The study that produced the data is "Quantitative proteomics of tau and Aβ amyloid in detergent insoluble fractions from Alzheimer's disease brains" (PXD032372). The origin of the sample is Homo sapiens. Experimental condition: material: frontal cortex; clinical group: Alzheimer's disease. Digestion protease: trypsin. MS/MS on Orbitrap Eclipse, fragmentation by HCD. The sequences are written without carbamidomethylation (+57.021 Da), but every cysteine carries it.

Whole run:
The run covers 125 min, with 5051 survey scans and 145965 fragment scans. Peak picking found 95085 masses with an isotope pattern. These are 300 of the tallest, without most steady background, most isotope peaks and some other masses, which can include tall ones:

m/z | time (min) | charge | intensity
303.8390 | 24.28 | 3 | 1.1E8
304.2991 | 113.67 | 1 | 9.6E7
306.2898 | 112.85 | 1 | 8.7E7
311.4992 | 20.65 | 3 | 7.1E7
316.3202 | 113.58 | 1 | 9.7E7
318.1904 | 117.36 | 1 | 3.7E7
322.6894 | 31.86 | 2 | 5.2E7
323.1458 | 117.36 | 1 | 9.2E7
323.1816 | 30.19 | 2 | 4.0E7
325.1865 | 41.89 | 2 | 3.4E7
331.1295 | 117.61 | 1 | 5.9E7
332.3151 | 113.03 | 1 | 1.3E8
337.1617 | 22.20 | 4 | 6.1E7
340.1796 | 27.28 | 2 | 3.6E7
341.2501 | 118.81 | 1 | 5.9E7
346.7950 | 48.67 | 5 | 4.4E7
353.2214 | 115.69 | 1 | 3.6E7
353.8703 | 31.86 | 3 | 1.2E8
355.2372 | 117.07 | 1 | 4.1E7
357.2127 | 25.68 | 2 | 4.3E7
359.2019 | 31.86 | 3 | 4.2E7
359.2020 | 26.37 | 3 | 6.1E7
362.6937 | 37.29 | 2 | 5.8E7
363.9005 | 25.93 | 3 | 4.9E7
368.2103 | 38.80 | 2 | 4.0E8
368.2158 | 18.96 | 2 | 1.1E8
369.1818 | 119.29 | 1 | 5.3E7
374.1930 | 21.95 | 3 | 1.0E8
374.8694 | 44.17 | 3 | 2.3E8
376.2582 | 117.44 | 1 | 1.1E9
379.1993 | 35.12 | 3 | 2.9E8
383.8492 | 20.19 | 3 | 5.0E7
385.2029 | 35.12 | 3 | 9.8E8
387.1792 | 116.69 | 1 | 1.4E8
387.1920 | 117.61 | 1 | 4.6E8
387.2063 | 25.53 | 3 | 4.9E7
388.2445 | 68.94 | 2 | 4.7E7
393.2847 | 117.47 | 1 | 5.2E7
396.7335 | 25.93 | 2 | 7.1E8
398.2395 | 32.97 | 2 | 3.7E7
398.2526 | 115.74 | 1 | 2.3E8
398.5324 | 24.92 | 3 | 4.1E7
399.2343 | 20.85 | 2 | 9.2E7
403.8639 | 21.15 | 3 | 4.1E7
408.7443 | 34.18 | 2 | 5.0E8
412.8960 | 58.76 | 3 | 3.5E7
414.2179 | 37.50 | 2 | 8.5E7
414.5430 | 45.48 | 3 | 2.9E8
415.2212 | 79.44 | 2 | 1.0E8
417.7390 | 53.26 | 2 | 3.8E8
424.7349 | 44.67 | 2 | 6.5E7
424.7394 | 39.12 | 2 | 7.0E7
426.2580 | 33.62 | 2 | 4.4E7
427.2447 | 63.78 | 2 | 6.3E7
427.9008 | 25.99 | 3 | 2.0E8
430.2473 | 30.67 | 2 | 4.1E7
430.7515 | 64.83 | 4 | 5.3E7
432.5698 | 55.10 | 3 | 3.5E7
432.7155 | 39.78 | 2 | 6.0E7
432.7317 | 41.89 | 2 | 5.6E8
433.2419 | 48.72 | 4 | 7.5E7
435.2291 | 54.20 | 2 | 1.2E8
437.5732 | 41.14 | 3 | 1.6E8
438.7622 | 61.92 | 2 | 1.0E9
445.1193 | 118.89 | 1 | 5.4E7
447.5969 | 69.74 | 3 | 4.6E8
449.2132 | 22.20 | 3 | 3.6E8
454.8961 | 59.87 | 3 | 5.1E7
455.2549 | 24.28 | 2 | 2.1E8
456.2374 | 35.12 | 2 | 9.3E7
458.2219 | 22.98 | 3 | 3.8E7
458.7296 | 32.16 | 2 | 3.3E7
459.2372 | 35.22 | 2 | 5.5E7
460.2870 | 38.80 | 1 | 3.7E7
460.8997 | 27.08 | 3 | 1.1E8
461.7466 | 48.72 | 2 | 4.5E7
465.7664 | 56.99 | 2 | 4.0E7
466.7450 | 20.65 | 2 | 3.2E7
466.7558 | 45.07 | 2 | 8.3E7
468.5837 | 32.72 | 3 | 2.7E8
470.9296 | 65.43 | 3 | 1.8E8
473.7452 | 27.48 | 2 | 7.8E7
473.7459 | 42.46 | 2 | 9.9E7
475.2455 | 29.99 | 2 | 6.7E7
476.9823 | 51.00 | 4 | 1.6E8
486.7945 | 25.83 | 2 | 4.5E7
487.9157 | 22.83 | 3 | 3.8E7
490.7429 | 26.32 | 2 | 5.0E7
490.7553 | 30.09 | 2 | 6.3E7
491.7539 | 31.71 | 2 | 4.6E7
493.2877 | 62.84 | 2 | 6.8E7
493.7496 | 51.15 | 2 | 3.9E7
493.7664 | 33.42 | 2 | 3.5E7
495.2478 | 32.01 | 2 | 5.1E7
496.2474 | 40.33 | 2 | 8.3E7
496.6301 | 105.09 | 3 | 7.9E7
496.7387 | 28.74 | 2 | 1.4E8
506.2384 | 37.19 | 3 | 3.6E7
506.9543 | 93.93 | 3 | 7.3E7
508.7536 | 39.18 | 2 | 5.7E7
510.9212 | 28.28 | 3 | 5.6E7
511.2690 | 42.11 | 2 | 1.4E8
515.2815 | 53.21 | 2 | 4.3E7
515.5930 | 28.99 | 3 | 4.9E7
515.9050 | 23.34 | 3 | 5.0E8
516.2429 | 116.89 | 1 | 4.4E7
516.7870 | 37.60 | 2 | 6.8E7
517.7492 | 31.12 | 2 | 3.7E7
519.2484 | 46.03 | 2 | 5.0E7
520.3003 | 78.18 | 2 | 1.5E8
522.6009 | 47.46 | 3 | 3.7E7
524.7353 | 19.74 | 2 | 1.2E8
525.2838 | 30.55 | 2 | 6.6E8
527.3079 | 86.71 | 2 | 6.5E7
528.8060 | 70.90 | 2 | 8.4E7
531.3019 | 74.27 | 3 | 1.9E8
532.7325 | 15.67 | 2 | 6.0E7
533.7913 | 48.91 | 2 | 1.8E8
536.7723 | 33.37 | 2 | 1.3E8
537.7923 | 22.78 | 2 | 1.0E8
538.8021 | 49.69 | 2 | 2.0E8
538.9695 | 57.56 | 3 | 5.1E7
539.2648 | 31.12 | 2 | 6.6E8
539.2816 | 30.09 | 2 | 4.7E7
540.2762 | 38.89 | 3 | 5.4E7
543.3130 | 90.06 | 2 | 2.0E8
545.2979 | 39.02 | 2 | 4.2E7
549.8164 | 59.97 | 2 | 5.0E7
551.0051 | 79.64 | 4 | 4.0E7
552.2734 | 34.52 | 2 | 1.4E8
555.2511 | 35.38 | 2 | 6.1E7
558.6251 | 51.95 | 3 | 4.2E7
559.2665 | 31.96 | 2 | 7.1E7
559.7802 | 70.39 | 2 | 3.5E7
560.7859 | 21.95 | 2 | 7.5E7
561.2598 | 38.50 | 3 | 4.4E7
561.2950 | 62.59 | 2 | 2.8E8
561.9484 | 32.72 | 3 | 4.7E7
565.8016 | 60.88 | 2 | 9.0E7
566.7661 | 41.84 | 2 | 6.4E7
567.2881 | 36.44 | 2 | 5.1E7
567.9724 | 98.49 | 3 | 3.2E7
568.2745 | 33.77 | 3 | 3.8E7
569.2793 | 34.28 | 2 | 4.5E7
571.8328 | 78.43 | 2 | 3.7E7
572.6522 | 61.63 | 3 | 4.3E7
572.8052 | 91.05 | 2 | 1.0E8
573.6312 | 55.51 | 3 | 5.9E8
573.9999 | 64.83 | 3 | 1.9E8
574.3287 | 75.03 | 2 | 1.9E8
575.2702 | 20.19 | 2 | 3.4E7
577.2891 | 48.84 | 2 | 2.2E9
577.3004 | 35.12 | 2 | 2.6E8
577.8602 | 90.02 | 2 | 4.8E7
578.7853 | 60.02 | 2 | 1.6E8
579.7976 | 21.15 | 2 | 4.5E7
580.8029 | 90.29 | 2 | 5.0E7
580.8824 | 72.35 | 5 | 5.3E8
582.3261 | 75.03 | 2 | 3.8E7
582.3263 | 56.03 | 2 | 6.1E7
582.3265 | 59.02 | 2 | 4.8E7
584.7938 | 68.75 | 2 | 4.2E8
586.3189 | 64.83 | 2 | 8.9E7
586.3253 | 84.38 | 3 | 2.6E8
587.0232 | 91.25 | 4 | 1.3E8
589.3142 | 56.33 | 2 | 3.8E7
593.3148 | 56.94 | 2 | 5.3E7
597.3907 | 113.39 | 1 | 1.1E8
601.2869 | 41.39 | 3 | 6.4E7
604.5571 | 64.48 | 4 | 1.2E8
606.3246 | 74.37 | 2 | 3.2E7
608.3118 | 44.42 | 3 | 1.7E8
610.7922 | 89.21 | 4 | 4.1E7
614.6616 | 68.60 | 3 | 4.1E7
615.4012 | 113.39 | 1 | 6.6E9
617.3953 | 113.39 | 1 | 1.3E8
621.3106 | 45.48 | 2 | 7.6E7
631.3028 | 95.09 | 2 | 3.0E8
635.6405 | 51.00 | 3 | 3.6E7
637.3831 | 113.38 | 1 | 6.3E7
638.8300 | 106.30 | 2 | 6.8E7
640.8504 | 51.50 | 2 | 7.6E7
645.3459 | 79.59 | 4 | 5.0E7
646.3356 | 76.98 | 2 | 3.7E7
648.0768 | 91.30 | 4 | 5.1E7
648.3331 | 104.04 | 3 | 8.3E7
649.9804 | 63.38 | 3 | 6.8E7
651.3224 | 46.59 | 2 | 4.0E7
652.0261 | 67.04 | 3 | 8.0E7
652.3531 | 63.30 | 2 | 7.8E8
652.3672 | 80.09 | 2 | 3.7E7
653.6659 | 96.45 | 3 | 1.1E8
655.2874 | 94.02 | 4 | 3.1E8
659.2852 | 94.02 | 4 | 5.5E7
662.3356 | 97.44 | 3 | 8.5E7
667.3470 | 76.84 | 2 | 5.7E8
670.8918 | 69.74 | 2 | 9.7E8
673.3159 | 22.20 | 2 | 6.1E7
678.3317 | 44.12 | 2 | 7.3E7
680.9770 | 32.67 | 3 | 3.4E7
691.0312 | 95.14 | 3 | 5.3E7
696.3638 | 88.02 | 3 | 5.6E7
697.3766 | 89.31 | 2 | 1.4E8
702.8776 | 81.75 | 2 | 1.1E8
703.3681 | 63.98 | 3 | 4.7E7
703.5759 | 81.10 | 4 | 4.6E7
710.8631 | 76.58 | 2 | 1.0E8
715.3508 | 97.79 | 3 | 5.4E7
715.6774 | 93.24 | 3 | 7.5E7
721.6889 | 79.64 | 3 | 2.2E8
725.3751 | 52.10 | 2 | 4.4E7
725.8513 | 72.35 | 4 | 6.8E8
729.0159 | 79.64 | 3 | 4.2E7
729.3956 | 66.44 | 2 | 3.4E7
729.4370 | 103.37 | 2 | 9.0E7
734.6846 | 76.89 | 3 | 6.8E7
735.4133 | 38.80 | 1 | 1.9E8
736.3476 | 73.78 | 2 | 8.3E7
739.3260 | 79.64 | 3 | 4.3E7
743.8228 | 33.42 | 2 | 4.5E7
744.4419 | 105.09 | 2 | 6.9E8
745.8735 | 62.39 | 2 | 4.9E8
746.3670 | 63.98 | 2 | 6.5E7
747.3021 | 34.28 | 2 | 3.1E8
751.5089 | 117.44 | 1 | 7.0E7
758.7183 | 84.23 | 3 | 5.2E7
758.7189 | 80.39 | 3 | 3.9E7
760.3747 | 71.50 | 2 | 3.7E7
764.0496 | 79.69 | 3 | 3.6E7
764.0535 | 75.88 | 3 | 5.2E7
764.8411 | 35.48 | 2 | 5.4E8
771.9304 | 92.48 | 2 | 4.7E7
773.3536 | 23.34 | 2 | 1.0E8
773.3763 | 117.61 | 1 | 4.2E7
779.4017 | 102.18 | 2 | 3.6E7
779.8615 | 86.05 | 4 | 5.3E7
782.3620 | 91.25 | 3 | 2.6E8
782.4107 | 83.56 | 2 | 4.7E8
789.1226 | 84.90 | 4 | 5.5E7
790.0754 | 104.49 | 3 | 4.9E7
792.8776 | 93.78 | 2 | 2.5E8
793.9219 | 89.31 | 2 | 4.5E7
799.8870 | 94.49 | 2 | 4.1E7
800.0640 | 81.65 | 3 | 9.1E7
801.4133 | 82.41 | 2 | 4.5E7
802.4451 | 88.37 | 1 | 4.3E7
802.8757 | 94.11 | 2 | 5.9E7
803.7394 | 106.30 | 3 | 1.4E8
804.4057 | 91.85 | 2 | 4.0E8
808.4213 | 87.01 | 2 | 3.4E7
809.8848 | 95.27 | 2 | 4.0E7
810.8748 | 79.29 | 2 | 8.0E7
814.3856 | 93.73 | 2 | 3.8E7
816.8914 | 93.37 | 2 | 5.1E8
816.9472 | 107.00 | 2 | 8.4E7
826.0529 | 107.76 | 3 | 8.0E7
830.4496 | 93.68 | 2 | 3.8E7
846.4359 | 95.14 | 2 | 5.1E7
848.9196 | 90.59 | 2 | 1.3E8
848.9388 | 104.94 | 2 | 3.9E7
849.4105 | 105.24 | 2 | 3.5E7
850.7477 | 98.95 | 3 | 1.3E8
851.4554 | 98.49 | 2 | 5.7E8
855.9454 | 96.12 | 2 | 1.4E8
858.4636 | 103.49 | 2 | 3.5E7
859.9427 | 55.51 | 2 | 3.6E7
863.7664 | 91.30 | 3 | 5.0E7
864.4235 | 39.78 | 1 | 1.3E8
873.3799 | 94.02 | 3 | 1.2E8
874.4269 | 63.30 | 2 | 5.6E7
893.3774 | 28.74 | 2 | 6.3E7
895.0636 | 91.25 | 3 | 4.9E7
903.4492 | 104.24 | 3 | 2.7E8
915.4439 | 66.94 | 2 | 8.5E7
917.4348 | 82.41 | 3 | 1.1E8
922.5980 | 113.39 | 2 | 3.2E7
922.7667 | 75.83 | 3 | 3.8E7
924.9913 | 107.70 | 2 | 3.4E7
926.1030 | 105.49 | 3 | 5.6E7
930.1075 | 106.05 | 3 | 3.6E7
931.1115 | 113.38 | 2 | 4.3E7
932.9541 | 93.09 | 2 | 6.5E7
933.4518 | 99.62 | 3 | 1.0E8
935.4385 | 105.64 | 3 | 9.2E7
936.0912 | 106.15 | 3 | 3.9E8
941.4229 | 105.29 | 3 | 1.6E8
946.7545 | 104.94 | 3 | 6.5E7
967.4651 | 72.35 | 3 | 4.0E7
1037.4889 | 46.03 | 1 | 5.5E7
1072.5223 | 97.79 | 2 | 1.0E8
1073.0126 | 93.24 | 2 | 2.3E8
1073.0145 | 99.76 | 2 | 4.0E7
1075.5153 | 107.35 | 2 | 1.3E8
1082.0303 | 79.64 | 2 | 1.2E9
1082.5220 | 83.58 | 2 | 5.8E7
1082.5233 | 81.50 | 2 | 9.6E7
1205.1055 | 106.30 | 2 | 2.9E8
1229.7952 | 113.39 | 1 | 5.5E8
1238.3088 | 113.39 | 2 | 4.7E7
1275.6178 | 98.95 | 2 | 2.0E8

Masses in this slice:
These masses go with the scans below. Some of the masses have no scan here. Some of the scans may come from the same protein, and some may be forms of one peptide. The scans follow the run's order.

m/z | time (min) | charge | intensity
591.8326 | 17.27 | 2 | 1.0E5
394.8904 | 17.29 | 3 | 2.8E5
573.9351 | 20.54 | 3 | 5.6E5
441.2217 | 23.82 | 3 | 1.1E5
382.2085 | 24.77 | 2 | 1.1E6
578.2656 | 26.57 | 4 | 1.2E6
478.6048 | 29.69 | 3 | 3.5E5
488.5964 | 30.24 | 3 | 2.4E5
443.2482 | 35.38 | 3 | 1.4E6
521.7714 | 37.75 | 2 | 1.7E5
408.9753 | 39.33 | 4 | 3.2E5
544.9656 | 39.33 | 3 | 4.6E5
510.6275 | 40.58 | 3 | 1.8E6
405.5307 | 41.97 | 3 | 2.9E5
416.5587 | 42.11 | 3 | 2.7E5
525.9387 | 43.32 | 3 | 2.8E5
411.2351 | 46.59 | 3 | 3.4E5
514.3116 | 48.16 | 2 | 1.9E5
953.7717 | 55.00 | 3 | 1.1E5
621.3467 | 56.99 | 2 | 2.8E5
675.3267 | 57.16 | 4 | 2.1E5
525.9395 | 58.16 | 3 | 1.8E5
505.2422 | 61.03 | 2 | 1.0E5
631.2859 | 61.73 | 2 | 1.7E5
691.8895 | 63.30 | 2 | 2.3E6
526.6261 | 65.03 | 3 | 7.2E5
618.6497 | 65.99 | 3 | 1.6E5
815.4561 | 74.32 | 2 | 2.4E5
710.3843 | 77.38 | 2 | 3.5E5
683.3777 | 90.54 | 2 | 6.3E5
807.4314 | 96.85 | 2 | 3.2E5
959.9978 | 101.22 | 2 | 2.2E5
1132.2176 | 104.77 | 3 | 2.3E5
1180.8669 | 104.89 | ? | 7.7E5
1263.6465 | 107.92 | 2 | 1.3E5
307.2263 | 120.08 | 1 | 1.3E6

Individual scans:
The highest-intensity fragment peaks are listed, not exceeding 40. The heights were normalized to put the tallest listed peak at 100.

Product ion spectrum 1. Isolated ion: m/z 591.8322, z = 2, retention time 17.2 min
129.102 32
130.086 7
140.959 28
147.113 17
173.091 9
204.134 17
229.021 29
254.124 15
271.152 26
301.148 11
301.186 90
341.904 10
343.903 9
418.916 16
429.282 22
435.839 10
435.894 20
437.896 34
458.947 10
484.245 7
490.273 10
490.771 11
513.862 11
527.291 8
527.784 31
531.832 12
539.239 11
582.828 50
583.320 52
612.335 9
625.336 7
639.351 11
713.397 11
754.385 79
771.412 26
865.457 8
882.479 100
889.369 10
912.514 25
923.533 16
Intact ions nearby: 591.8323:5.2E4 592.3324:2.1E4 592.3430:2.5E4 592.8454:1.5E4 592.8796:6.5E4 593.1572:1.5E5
Assigned peaks: 147.113 y1 | 204.134 y2 | 301.186 y3 | 429.282 y4 | 912.514 y9 | 271.152 b2 | 639.351 b6 | 754.385 b7 | 882.479 b8 | 490.273 b9²⁺ | 129.102 y1-H2O | 130.086 y1-NH3 | 254.124 b2-NH3 | 865.457 b8-NH3 | 582.828 precursor-H2O²⁺ | 583.320 precursor-NH3²⁺ | 612.335 int(PGTLDK) | 490.771 b9²⁺ isotope
Potential peptides:
* NRPGTLDKPGK (confident)
Source protein: Sickle tail protein homolog (KIAA1217, Q5T5P2)

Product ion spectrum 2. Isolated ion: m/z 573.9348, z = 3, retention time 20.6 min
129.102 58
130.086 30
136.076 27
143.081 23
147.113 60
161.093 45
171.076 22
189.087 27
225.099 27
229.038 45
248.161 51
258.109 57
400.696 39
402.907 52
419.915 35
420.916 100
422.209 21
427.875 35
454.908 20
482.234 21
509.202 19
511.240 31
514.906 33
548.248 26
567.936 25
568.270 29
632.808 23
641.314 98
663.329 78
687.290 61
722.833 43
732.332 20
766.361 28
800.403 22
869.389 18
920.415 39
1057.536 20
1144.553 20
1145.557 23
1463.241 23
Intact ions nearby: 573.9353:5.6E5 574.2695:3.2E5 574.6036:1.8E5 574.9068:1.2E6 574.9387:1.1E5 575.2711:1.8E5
Assigned peaks: 147.113 y1 | 248.161 y2 | 663.329 y7 | 800.403 y8 | 400.696 y8²⁺ | 1057.536 y11 | 1144.553 y12 | 641.314 y13²⁺ | 722.833 y14²⁺ | 482.234 y14³⁺ | 766.361 y15²⁺ | 511.240 y15³⁺ | 189.087 b2 | 920.415 b9 | 687.290 b14²⁺ | 129.102 y1-H2O | 130.086 y1-NH3 | 632.808 y13-NH3²⁺ | 171.076 b2-H2O | 258.109 b3-H2O | 161.093 a2 | 567.936 precursor-H2O³⁺ | 568.270 precursor-NH3³⁺ | 225.099 int(HS) | 136.076 immonium Y | 1145.557 y12 isotope
Potential peptides:
* STSYHSSGLHSGDGVTK (confident)
Source protein: Phosphatase and actin regulator 1 (PHACTR1, Q9C0D0)

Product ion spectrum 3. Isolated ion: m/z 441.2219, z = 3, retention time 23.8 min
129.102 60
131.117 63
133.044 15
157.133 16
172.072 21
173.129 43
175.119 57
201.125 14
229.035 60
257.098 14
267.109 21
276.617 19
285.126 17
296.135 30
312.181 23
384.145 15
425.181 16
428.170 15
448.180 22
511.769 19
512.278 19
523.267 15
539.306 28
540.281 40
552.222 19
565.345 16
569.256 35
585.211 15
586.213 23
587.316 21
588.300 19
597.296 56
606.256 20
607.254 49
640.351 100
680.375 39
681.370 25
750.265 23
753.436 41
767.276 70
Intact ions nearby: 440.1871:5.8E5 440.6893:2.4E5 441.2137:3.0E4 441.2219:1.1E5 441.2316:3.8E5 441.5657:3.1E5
Assigned peaks: 175.119 y1 | 312.181 y2 | 587.316 y5 | 511.769 y10²⁺ | 540.281 y11²⁺ | 172.072 b3
Potential peptides:
* GGGAGGAGLHFAGHR (fairly confident)
Source protein: Adenomatous polyposis coli protein 2 (APC2, O95996)
Probable second peptide in the scan: KMGDHLTNLHR (3+), giving 539.306 y4 | 569.256 b5 | 640.351 y5 | 753.436 y6

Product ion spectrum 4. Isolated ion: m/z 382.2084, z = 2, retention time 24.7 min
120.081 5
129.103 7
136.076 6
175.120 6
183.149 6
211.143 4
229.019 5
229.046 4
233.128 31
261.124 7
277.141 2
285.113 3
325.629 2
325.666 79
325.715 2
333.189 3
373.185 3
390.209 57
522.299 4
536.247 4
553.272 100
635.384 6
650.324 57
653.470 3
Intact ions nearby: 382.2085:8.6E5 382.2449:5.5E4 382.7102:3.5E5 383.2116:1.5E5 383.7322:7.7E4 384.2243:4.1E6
Assigned peaks: 175.120 y1 | 333.189 y3 | 390.209 y4 | 553.272 y5 | 277.141 y5²⁺ | 650.324 y6 | 325.666 y6²⁺ | 211.143 b2 | 373.185 y4-NH3 | 536.247 y5-NH3 | 183.149 a2 | 233.128 int(PY-CO) | 261.124 int(PY) | 136.076 immonium Y
Potential peptides:
* IPYGGTR (confident)
Source protein: Sickle tail protein homolog (KIAA1217, Q5T5P2)

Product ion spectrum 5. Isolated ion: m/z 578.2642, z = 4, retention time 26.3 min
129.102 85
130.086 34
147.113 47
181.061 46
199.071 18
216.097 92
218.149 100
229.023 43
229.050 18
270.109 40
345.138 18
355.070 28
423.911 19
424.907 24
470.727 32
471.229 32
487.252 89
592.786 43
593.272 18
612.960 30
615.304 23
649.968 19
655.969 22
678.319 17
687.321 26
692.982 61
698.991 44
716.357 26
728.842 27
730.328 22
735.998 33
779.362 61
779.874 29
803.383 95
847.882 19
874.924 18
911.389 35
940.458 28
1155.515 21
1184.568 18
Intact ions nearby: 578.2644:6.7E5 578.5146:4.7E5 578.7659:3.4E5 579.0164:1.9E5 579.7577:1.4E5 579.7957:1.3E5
Assigned peaks: 147.113 y1 | 218.149 y2 | 487.252 y5 | 615.304 y7 | 716.357 y8 | 803.383 y9 | 940.458 y10 | 470.727 y10²⁺ | 1184.568 y12 | 592.786 y12²⁺ | 728.842 y15²⁺ | 779.362 y16²⁺ | 847.882 y17²⁺ | 612.960 y19³⁺ | 655.969 y20³⁺ | 698.991 y21³⁺ | 216.097 b2 | 345.138 b3 | 129.102 y1-H2O | 130.086 y1-NH3 | 199.071 b2-NH3 | 1155.515 precursor²⁺ | 270.109 int(PGD) | 471.229 y10²⁺ isotope
Potential peptides:
* SQEEAAHTSGQPFHSTGAPGDAK (confident)
Source protein: Sickle tail protein homolog (KIAA1217, Q5T5P2)

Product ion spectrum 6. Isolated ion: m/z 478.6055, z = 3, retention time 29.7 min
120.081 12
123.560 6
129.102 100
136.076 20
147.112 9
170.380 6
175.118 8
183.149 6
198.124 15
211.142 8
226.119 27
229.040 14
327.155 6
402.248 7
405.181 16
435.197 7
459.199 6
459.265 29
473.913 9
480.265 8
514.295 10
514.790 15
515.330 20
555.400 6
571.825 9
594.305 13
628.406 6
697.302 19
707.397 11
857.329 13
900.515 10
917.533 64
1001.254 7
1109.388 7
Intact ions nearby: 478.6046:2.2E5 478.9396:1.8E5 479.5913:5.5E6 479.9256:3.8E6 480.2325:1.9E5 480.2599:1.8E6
Assigned peaks: 175.118 y1 | 480.265 y4 | 594.305 y5 | 707.397 y6 | 917.533 y8 | 459.265 y8²⁺ | 571.825 y10²⁺ | 900.515 y8-NH3 | 514.790 y9-NH3²⁺ | 136.076 immonium Y
Potential peptides:
* YKPQPLINHAPR (confident)
Source protein: Cyclin-dependent kinase 17 (CDK17, Q00537)

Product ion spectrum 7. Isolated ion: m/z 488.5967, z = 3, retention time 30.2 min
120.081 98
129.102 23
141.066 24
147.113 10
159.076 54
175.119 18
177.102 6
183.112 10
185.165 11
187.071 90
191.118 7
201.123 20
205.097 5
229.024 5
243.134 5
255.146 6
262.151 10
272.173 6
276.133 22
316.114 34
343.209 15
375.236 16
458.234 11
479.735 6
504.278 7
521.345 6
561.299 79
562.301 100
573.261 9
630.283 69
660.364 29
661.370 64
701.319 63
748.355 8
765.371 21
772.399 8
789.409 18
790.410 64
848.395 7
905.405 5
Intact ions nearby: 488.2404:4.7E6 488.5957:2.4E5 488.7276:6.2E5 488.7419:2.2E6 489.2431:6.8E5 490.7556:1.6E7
Assigned peaks: no assignments
Potential peptides: not identified
A peptide near this m/z would explain some peaks: GEEVGELSR (2+), giving 175.119 y1 | 187.071 b2 | 262.151 y2 | 316.114 b3 | 375.236 y3 | 504.278 y4 | 561.299 y5 | 660.364 y6 | 789.409 y7

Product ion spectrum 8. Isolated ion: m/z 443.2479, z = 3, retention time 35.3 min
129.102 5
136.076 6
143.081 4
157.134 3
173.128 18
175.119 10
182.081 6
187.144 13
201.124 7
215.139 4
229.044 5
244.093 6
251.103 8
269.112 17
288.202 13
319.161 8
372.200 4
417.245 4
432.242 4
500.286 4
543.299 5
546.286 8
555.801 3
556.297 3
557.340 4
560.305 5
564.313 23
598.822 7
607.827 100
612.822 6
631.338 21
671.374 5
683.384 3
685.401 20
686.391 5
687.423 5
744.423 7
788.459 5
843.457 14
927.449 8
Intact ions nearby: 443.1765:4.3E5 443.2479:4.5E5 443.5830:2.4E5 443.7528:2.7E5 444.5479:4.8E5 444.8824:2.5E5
Assigned peaks: 175.119 y1 | 288.202 y2 | 417.245 y3 | 546.286 y4 | 843.457 y7 | 500.286 y8²⁺ | 564.313 y9²⁺ | 607.827 y10²⁺ | 201.124 b2 | 683.384 b6 | 555.801 y9-NH3²⁺ | 598.822 y10-H2O²⁺ | 173.128 a2 | 372.200 int(SQR)
Potential peptides:
* LSQRPTVEELR (confident)
Source protein: Phosphatase and actin regulator 1 (PHACTR1, Q9C0D0)

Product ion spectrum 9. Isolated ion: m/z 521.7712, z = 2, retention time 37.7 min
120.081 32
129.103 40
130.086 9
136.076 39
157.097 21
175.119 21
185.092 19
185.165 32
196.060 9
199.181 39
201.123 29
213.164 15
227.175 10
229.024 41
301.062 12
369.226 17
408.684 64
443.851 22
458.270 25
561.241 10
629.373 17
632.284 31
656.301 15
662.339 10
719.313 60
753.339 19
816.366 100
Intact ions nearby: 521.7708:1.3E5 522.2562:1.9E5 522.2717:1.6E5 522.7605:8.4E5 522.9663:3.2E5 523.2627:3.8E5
Assigned peaks: 175.119 y1 | 561.241 y4 | 632.284 y5 | 719.313 y6 | 816.366 y7 | 408.684 y7²⁺ | 227.175 b2 | 199.181 a2 | 157.097 int(PS-CO) | 185.092 int(PS)
Potential peptides:
* LLPSACPER (confident)
Source protein: Adenomatous polyposis coli protein 2 (APC2, O95996)

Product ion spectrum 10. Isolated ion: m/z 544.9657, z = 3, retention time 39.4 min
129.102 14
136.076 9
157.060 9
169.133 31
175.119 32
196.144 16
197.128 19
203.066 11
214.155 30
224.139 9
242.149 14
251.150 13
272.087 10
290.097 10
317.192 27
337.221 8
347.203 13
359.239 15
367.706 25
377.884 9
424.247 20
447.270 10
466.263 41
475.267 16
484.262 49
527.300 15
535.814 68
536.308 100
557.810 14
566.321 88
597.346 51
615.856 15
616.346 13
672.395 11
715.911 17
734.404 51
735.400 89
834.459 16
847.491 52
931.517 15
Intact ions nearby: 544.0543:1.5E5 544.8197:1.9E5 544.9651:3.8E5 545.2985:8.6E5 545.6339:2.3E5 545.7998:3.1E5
Assigned peaks: 175.119 y1 | 566.321 y10²⁺ | 615.856 y11²⁺ | 672.395 y12²⁺ | 715.911 y13²⁺ | 203.066 b2 | 290.097 b3 | 557.810 y10-NH3²⁺ | 272.087 b3-H2O
Potential peptides:
* SDSLVPGTHTPPIRR (fairly confident)
Source protein: Phosphatase and actin regulator 1 (PHACTR1, Q9C0D0)

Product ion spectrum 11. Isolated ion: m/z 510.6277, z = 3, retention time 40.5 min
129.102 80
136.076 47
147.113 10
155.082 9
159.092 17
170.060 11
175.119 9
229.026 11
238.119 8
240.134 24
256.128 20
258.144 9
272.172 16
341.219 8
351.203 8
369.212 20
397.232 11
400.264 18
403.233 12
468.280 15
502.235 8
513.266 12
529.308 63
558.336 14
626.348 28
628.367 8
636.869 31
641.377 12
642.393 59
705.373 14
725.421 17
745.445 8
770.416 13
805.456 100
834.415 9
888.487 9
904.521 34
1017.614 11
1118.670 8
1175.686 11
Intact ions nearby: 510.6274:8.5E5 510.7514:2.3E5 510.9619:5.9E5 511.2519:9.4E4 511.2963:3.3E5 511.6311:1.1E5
Assigned peaks: 175.119 y1 | 272.172 y2 | 400.264 y3 | 529.308 y4 | 642.393 y5 | 805.456 y6 | 403.233 y6²⁺ | 904.521 y7 | 1017.614 y8 | 1118.670 y9 | 1175.686 y10 | 636.869 y11²⁺ | 258.144 b2 | 513.266 b5 | 626.348 b6 | 725.421 b7 | 888.487 b8 | 628.367 y11-NH3²⁺ | 240.134 b2-H2O | 155.082 int(PG) | 238.119 int(PGT-H2O) | 256.128 int(PGT) | 369.212 int(PGTL) | 468.280 int(IEKP) | 136.076 immonium Y
Potential peptides:
* KEPGTLVYIEKPR (confident)
Source protein: Sickle tail protein homolog (KIAA1217, Q5T5P2)

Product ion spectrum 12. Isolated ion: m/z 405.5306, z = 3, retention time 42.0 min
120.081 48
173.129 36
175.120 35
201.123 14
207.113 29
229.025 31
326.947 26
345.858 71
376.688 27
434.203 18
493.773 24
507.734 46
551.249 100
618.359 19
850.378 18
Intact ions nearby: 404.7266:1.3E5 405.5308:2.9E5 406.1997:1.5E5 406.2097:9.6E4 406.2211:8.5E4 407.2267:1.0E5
Assigned peaks: 175.120 y1 | 376.688 y5²⁺ | 434.203 y6²⁺ | 507.734 y7²⁺ | 551.249 y8²⁺ | 201.123 b2 | 850.378 y6-NH3 | 173.129 a2 | 120.081 immonium F
Potential peptides:
* LSFDEEYRR (confident)
Source protein: Adenomatous polyposis coli protein 2 (APC2, O95996)

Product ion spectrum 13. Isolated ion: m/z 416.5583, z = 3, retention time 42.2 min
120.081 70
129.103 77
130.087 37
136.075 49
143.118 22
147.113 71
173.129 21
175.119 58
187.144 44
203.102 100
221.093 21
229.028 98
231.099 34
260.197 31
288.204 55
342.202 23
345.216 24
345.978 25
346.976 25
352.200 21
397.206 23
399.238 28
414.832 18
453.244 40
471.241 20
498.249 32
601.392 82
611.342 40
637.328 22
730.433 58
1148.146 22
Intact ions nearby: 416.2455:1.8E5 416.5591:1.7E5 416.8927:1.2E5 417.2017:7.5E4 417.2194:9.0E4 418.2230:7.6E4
Assigned peaks: 147.113 y1 | 397.206 y3 | 498.249 y4 | 611.342 y5 | 352.200 b3 | 453.244 b4 | 637.328 b6 | 129.103 y1-H2O | 130.087 y1-NH3 | 187.144 a2 | 136.075 immonium Y
Potential peptides:
* TIHTPSLTSYK (confident)
Source protein: Sickle tail protein homolog (KIAA1217, Q5T5P2)

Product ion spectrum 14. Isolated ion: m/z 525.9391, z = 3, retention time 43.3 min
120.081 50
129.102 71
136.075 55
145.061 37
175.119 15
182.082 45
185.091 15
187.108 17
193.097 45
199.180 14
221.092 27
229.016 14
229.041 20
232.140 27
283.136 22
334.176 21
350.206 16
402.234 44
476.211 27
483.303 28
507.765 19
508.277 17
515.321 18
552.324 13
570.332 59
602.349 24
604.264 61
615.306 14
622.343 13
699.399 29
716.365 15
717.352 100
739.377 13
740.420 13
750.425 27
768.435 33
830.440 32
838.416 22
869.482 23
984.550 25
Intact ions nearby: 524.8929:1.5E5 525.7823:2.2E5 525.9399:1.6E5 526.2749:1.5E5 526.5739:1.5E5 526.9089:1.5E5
Assigned peaks: 402.234 y4 | 515.321 y5 | 602.349 y6 | 699.399 y7 | 350.206 y7²⁺ | 984.550 y10 | 716.365 y14²⁺ | 145.061 b2 | 129.102 y1-H2O | 768.435 y8-H2O | 869.482 y9-H2O | 120.081 immonium F
Potential peptides:
* SGGDFKPTSPSLPASK (fairly confident)
Source protein: Sickle tail protein homolog (KIAA1217, Q5T5P2)
Probable second peptide in the scan: GYILQEDGR (2+), giving 175.119 y1 | 221.092 b2 | 232.140 y2 | 334.176 b3 | 476.211 y4 | 604.264 y5 | 717.352 y6 | 830.440 y7

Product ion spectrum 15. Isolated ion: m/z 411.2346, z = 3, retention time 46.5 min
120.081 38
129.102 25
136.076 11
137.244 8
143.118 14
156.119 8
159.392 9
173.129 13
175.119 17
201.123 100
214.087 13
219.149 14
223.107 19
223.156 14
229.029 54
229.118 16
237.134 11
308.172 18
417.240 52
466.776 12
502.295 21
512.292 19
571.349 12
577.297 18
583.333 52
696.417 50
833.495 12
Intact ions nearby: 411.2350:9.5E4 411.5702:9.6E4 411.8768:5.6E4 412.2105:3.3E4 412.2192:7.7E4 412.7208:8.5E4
Assigned peaks: 175.119 y1 | 512.292 y4 | 583.333 y5 | 696.417 y6 | 417.240 y7²⁺ | 466.776 y8²⁺ | 502.295 y9²⁺ | 229.118 b2 | 201.123 a2 | 237.134 int(VH) | 308.172 int(AVH)
Potential peptides:
* DLAVHIAHSLR (confident)
Source protein: Alanyl-tRNA editing protein Aarsd1 (AARSD1, Q9BTE6)

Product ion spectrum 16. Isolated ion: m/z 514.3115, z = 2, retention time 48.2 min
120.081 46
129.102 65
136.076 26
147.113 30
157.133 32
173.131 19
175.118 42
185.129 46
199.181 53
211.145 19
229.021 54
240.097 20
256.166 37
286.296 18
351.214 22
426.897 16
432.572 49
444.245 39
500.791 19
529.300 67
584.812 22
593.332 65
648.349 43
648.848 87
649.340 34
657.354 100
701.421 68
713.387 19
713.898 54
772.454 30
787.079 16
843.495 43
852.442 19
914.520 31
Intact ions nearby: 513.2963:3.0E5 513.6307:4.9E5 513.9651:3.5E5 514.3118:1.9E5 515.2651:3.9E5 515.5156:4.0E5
Assigned peaks: 147.113 y1 | 701.421 y7 | 351.214 y7²⁺ | 772.454 y8 | 843.495 y9 | 185.129 b2 | 256.166 b3 | 129.102 y1-H2O | 157.133 a2
Potential peptides:
* LAAAPLSVASK (fairly confident)
Source protein: Adenomatous polyposis coli protein 2 (APC2, O95996)

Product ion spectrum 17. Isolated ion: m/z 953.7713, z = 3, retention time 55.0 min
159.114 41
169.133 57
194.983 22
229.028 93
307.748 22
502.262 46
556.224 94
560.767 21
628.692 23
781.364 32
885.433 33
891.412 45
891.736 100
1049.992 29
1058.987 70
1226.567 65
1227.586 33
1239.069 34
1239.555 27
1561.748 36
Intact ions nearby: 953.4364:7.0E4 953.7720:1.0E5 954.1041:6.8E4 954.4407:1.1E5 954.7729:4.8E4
Assigned peaks: 502.262 y5 | 885.433 y9 | 1226.567 y12 | 1561.748 y15 | 781.364 y15²⁺ | 1058.987 y20²⁺ | 1049.992 y20-H2O²⁺ | 159.114 a2 | 556.224 int(PVDED)
Potential peptides:
* SVPVDEDPETEVPTHPEDGTPQPGNSK via the M+1 peak (tentative)
Source protein: Adenomatous polyposis coli protein 2 (APC2, O95996), if the peptide is right

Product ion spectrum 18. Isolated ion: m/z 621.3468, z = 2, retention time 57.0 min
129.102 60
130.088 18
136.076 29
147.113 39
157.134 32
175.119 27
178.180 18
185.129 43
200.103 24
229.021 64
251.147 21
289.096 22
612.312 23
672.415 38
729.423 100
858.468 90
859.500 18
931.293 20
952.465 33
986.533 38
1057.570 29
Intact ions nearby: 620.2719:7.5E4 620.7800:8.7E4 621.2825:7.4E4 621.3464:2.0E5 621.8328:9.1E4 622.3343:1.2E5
Assigned peaks: 175.119 y1 | 672.415 y6 | 729.423 y7 | 858.468 y8 | 986.533 y9 | 1057.570 y10 | 185.129 b2 | 157.134 a2 | 200.103 int(AQ)
Potential peptides:
* LAAQEGPLSLSR (confident)
Source protein: Adenomatous polyposis coli protein 2 (APC2, O95996)

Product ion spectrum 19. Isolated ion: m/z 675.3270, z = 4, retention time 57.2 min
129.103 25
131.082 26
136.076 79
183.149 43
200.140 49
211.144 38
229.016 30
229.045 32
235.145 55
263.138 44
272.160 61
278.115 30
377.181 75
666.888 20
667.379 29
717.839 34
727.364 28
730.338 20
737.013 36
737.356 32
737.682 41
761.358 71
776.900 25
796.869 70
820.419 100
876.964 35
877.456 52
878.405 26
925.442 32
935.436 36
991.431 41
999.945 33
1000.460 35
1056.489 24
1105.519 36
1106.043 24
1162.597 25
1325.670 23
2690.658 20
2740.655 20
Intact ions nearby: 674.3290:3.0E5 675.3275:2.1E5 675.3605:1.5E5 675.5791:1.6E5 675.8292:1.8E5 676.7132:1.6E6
Assigned peaks: 925.442 y8 | 717.839 y13²⁺ | 761.358 y14²⁺ | 796.869 y15²⁺ | 878.405 y16²⁺ | 935.436 y17²⁺ | 999.945 y18²⁺ | 1056.489 y19²⁺ | 737.013 y20³⁺ | 263.138 b2 | 377.181 b3 | 129.103 y1-H2O | 991.431 y18-NH3²⁺ | 235.145 a2 | 183.149 int(IP-CO) | 211.144 int(IP) | 278.115 int(YN) | 136.076 immonium Y
Potential peptides:
* VYNIPLENYASGSDHLGSHERPDK (fairly confident)
Source protein: Leucine-rich repeat-containing protein 7 (LRRC7, Q96NW7)

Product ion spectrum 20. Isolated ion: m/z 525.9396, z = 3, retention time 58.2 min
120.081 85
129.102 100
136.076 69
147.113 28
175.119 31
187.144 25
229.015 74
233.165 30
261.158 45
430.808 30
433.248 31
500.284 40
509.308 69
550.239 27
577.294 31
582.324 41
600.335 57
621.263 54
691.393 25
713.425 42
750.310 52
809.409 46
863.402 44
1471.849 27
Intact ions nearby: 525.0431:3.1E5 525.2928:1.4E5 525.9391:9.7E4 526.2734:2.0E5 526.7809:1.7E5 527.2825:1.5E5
Assigned peaks: 147.113 y1 | 261.158 y2 | 550.239 y4 | 621.263 y5 | 750.310 y6 | 863.402 y7 | 600.335 b6 | 713.425 b7 | 129.102 y1-H2O | 582.324 b6-H2O
Potential peptides:
* KGDVVTILEACENK (confident)
Source protein: Megakaryocyte-associated tyrosine-protein kinase (MATK, P42679)

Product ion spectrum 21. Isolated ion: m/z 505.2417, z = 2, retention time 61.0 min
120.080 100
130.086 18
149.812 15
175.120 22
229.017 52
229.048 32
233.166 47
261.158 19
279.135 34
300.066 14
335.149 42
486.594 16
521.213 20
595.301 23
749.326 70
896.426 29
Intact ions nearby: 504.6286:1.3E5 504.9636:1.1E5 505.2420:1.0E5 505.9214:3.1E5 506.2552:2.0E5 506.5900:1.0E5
Assigned peaks: 175.120 y1 | 335.149 y2 | 521.213 y4 | 749.326 y6 | 261.158 b2 | 233.166 a2 | 120.080 immonium F
Potential peptides:
* FLDIADCR (confident)
Source protein: Adenomatous polyposis coli protein 2 (APC2, O95996)

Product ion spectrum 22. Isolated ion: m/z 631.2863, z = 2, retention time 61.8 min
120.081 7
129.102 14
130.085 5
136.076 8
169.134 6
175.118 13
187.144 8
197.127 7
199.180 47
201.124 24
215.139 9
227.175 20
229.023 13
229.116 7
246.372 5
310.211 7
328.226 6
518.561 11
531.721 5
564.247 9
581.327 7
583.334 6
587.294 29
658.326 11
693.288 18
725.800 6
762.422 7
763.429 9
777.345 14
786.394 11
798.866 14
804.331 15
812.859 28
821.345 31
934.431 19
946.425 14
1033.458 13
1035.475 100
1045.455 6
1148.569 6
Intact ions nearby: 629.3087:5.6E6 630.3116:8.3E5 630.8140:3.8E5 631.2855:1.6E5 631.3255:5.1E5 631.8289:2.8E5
Assigned peaks: 175.118 y1 | 587.294 y4 | 658.326 y5 | 786.394 y6 | 946.425 y7 | 1033.458 y8 | 229.116 b2 | 201.124 a2
Potential peptides:
* DLSCQAPWER (confident)
Source protein: Leucine-rich repeat-containing protein 7 (LRRC7, Q96NW7)

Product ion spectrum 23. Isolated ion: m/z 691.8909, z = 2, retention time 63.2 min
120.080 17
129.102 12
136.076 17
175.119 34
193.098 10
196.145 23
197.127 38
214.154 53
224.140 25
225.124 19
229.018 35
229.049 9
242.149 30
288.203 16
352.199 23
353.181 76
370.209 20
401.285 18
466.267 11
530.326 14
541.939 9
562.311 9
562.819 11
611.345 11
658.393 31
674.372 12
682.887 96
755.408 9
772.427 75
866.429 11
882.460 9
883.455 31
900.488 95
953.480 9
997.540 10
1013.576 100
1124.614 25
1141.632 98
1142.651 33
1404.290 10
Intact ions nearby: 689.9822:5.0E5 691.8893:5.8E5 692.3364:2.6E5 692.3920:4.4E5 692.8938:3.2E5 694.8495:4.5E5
Assigned peaks: 175.119 y1 | 288.203 y2 | 401.285 y3 | 530.326 y4 | 658.393 y5 | 772.427 y6 | 900.488 y7 | 1013.576 y8 | 1141.632 y9 | 242.149 b2 | 370.209 b3 | 611.345 b5 | 755.408 y6-NH3 | 883.455 y7-NH3 | 1124.614 y9-NH3 | 562.311 y9-H2O²⁺ | 224.140 b2-H2O | 225.124 b2-NH3 | 352.199 b3-H2O | 353.181 b3-NH3 | 466.267 b4-NH3 | 214.154 a2 | 682.887 precursor-H2O²⁺
Potential peptides:
* QLQLQNQELLR (confident)
Source protein: Sickle tail protein homolog (KIAA1217, Q5T5P2)

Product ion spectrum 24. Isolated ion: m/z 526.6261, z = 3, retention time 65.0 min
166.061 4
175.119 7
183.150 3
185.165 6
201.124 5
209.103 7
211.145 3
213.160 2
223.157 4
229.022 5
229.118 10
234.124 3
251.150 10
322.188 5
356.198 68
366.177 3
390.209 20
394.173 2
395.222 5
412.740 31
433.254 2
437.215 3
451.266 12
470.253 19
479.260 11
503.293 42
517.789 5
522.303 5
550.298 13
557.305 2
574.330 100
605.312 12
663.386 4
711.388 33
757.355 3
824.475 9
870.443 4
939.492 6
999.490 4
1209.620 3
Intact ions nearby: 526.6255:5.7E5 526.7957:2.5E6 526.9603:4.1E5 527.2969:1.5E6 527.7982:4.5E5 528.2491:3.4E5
Assigned peaks: 175.119 y1 | 757.355 y6 | 870.443 y7 | 999.490 y8 | 1209.620 y10 | 605.312 y10²⁺ | 213.160 b2 | 185.165 a2
Potential peptides:
* IVGVPLELEQSTHR (fairly confident)
Source protein: Leucine-rich repeat-containing protein 7 (LRRC7, Q96NW7)

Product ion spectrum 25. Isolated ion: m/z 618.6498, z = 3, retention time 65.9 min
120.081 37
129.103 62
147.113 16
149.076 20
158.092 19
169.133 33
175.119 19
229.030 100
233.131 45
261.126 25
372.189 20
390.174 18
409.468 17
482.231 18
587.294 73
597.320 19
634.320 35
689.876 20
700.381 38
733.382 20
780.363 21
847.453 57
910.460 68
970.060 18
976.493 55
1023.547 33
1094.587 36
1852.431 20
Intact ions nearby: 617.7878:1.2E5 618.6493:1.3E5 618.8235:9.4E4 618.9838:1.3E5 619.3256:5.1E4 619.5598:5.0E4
Assigned peaks: 175.119 y1 | 634.320 y5 | 910.460 y7 | 1023.547 y8 | 1094.587 y9 | 597.320 y10²⁺ | 261.126 b2 | 390.174 b3 | 158.092 y1-NH3 | 233.131 a2
Potential peptides:
* M(+15.99)LESPSVAIYIKDESR (confident)
Source protein: Sickle tail protein homolog (KIAA1217, Q5T5P2)

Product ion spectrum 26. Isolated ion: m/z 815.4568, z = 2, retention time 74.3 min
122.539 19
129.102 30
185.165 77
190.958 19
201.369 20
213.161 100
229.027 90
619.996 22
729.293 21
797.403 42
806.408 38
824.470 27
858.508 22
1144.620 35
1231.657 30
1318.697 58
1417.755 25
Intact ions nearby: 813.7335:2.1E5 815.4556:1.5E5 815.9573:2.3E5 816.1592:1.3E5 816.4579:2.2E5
Assigned peaks: 858.508 y7 | 1144.620 y10 | 1231.657 y11 | 1318.697 y12 | 1417.755 y13 | 213.161 b2 | 129.102 y1-H2O | 185.165 a2
Potential peptides:
* VLVSSGQTEVLEQLK (fairly confident)
Source protein: Adenomatous polyposis coli protein 2 (APC2, O95996)

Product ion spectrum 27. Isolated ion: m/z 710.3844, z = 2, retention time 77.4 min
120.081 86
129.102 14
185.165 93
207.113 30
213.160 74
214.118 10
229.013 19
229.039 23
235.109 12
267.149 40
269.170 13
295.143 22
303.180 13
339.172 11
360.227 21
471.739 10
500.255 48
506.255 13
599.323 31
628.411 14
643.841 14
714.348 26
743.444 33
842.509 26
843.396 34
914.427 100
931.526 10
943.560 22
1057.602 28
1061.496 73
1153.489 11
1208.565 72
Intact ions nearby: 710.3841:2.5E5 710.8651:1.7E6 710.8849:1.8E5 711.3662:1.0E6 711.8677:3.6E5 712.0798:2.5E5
Assigned peaks: 303.180 y2 | 628.411 y5 | 743.444 y6 | 842.509 y7 | 943.560 y8 | 1057.602 y9 | 235.109 b2 | 207.113 a2 | 120.081 immonium F
Potential peptides:
* SFQNTVDLVIQR (confident)
Source protein: Leucine-rich repeat-containing protein 7 (LRRC7, Q96NW7)

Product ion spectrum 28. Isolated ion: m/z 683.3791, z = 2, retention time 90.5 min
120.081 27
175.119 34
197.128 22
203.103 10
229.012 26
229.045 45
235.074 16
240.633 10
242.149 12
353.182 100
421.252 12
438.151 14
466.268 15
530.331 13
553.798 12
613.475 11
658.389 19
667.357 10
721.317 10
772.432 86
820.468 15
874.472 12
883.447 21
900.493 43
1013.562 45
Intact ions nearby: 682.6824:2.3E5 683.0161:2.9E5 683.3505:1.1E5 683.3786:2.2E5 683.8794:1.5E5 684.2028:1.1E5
Relative to scan 23, this peptide measures about 17.02 Da lighter. Recurring here: that scan's y1, y4, y5, y6 and y7. Shifted by that mass: scan 23's b3 to 353.182.
Assigned peaks: 175.119 y1 | 530.331 y4 | 658.389 y5 | 772.432 y6 | 900.493 y7 | 353.182 b3 | 466.268 b4 | 197.128 a2 | 242.149 int(LQ)
Potential peptides:
* (-17.03)-QLQLQNQELLR (confident)
Source protein: Sickle tail protein homolog (KIAA1217, Q5T5P2)

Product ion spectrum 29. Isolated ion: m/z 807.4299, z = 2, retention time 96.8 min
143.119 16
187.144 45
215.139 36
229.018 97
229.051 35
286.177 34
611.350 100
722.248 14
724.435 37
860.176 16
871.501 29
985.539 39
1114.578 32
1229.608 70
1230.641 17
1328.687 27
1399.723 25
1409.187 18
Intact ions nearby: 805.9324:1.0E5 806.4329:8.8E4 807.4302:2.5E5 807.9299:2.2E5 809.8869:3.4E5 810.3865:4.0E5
Assigned peaks: 611.350 y5 | 724.435 y6 | 871.501 y7 | 985.539 y8 | 1114.578 y9 | 1328.687 y11 | 1399.723 y12 | 215.139 b2 | 286.177 b3 | 1229.608 b11 | 187.144 a2
Potential peptides:
* TLAVDENFLPELPR (confident)
Source protein: Leucine-rich repeat-containing protein 7 (LRRC7, Q96NW7)

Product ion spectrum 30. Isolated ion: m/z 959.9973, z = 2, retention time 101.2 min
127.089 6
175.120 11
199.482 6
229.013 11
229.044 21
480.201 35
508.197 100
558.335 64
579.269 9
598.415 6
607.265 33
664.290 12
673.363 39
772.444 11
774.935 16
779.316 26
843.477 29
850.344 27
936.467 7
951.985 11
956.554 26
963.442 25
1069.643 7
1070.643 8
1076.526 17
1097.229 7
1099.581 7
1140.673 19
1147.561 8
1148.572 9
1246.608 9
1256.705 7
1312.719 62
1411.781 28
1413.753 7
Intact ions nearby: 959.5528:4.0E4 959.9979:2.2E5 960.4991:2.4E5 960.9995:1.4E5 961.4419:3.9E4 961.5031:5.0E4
Assigned peaks: 175.120 y1 | 772.444 y7 | 843.477 y8 | 956.554 y9 | 1069.643 y10 | 664.290 b6 | 850.344 b8 | 963.442 b9 | 1076.526 b10 | 1147.561 b11 | 1070.643 y10 isotope | 1148.572 b11 isotope
Potential peptides:
* HH(+15.99)TSGQEGLLAAGALRER (doubtful)
* H(+15.99)HTSGQEGLLAAGALRER (doubtful)
Too few site-determining ions to place the modification firmly.
Source protein: Megakaryocyte-associated tyrosine-protein kinase (MATK, P42679), if the peptide is right

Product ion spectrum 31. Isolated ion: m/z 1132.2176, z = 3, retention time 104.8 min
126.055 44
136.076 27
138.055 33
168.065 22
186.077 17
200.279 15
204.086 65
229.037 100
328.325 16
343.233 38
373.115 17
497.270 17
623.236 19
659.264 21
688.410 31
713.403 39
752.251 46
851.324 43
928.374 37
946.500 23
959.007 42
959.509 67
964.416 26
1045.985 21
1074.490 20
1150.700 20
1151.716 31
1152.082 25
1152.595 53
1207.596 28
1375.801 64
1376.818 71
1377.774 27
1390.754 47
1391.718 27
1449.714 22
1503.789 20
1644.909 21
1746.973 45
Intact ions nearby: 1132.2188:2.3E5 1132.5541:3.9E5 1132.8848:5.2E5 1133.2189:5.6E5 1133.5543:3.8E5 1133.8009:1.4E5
Assigned peaks: 343.233 y3 | 713.403 y6 | 1150.700 y10 | 1375.801 y13 | 688.410 y13²⁺ | 1644.909 y16 | 1152.082 y22²⁺ | 373.115 b3 | 752.251 b6 | 851.324 b7 | 964.416 b8 | 1207.596 y23-NH3²⁺ | 659.264 int(PSDIMD) | 136.076 immonium Y
Potential peptides:
* DPCSYEVLQPSDIMDGPDPGAPVKLPCLPVK (fairly confident)
Source protein: Phosphatase and actin regulator 1 (PHACTR1, Q9C0D0)

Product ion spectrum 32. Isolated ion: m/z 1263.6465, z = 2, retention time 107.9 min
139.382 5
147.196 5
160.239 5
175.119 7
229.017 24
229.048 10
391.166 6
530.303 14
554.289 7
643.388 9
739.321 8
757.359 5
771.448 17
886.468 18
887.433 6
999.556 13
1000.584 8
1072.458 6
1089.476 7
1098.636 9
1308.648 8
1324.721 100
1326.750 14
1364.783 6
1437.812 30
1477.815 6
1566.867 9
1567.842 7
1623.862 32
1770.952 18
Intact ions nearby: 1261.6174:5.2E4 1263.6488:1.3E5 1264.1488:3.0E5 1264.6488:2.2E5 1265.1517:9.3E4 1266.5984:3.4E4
Assigned peaks: 175.119 y1 | 530.303 y4 | 643.388 y5 | 771.448 y6 | 886.468 y7 | 999.556 y8 | 1098.636 y9 | 1324.721 y11 | 1437.812 y12 | 1566.867 y13 | 1623.862 y14 | 1770.952 y15 | 1089.476 b10 | 739.321 b7-NH3 | 1072.458 b10-NH3
Potential peptides:
* LDLGNNEFGELPEVLDQIQNLR (confident)
Source protein: Leucine-rich repeat-containing protein 7 (LRRC7, Q96NW7)

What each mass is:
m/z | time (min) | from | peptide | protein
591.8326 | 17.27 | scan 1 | NRPGTLDKPGK | KIAA1217
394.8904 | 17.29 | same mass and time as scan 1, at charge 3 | NRPGTLDKPGK | KIAA1217
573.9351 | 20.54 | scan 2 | STSYHSSGLHSGDGVTK | PHACTR1
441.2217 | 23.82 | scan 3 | GGGAGGAGLHFAGHR | APC2
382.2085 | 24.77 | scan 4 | IPYGGTR | KIAA1217
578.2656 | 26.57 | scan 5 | SQEEAAHTSGQPFHSTGAPGDAK | KIAA1217
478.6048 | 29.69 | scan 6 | YKPQPLINHAPR | CDK17
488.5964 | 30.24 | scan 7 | unknown | -
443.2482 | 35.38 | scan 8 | LSQRPTVEELR | PHACTR1
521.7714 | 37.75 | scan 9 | LLPSACPER | APC2
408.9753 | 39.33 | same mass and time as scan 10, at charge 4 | SDSLVPGTHTPPIRR | PHACTR1
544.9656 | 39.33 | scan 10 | SDSLVPGTHTPPIRR | PHACTR1
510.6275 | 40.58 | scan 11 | KEPGTLVYIEKPR | KIAA1217
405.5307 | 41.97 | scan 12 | LSFDEEYRR | APC2
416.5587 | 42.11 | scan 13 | TIHTPSLTSYK | KIAA1217
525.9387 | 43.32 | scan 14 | SGGDFKPTSPSLPASK | KIAA1217
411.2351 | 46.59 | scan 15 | DLAVHIAHSLR | AARSD1
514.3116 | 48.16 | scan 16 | LAAAPLSVASK | APC2
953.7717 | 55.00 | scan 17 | SVPVDEDPETEVPTHPEDGTPQPGNSK via the M+1 peak (uncertain) | APC2, if the peptide is right
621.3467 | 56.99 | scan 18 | LAAQEGPLSLSR | APC2
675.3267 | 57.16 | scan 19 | VYNIPLENYASGSDHLGSHERPDK | LRRC7
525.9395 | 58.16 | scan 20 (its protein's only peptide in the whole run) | KGDVVTILEACENK | MATK (rests on one peptide)
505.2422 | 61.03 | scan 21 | FLDIADCR | APC2
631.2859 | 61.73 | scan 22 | DLSCQAPWER | LRRC7
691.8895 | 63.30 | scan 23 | QLQLQNQELLR | KIAA1217
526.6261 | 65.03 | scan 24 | IVGVPLELEQSTHR | LRRC7
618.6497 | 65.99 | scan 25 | M(+15.99)LESPSVAIYIKDESR | KIAA1217
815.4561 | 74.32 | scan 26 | VLVSSGQTEVLEQLK | APC2
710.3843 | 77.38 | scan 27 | SFQNTVDLVIQR | LRRC7
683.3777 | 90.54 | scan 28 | (-17.03)-QLQLQNQELLR | KIAA1217
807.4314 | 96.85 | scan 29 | TLAVDENFLPELPR | LRRC7
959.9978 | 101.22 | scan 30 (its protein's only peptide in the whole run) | HH(+15.99)TSGQEGLLAAGALRER (only a guess) | MATK, if the peptide is right (rests on one peptide)
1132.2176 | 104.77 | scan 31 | DPCSYEVLQPSDIMDGPDPGAPVKLPCLPVK | PHACTR1
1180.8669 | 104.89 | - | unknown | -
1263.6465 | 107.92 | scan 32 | LDLGNNEFGELPEVLDQIQNLR | LRRC7
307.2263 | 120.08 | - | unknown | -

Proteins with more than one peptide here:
- Scans 1, 4, 5, 11, 13, 14, 23, 25 and 28: 8 peptides of Sickle tail protein homolog (KIAA1217, Q5T5P2). These scans cover residues 226-241, 330-336, 513-525, 665-675, 851-873, 1756-1766, 1786-1801 and 1915-1925 of its 1943 residues.
- Scans 2, 8, 10 and 31: 4 peptides of Phosphatase and actin regulator 1 (PHACTR1, Q9C0D0). These scans cover residues 95-109, 205-235, 337-353 and 504-514 of its 580 residues.
- Scans 3, 9, 12, 16, 18, 21 and 26: 7 peptides of Adenomatous polyposis coli protein 2 (APC2, O95996). These scans cover residues 63-77, 421-429, 1043-1053, 1058-1069, 1240-1247 and 1296-1319 of its 2303 residues. Scan 17 may belong here too.
- Scans 19, 22, 24, 27, 29 and 32: 6 peptides of Leucine-rich repeat-containing protein 7 (LRRC7, Q96NW7). These scans cover residues 189-210, 326-339, 478-487, 816-829, 960-983 and 1522-1533 of its 1537 residues.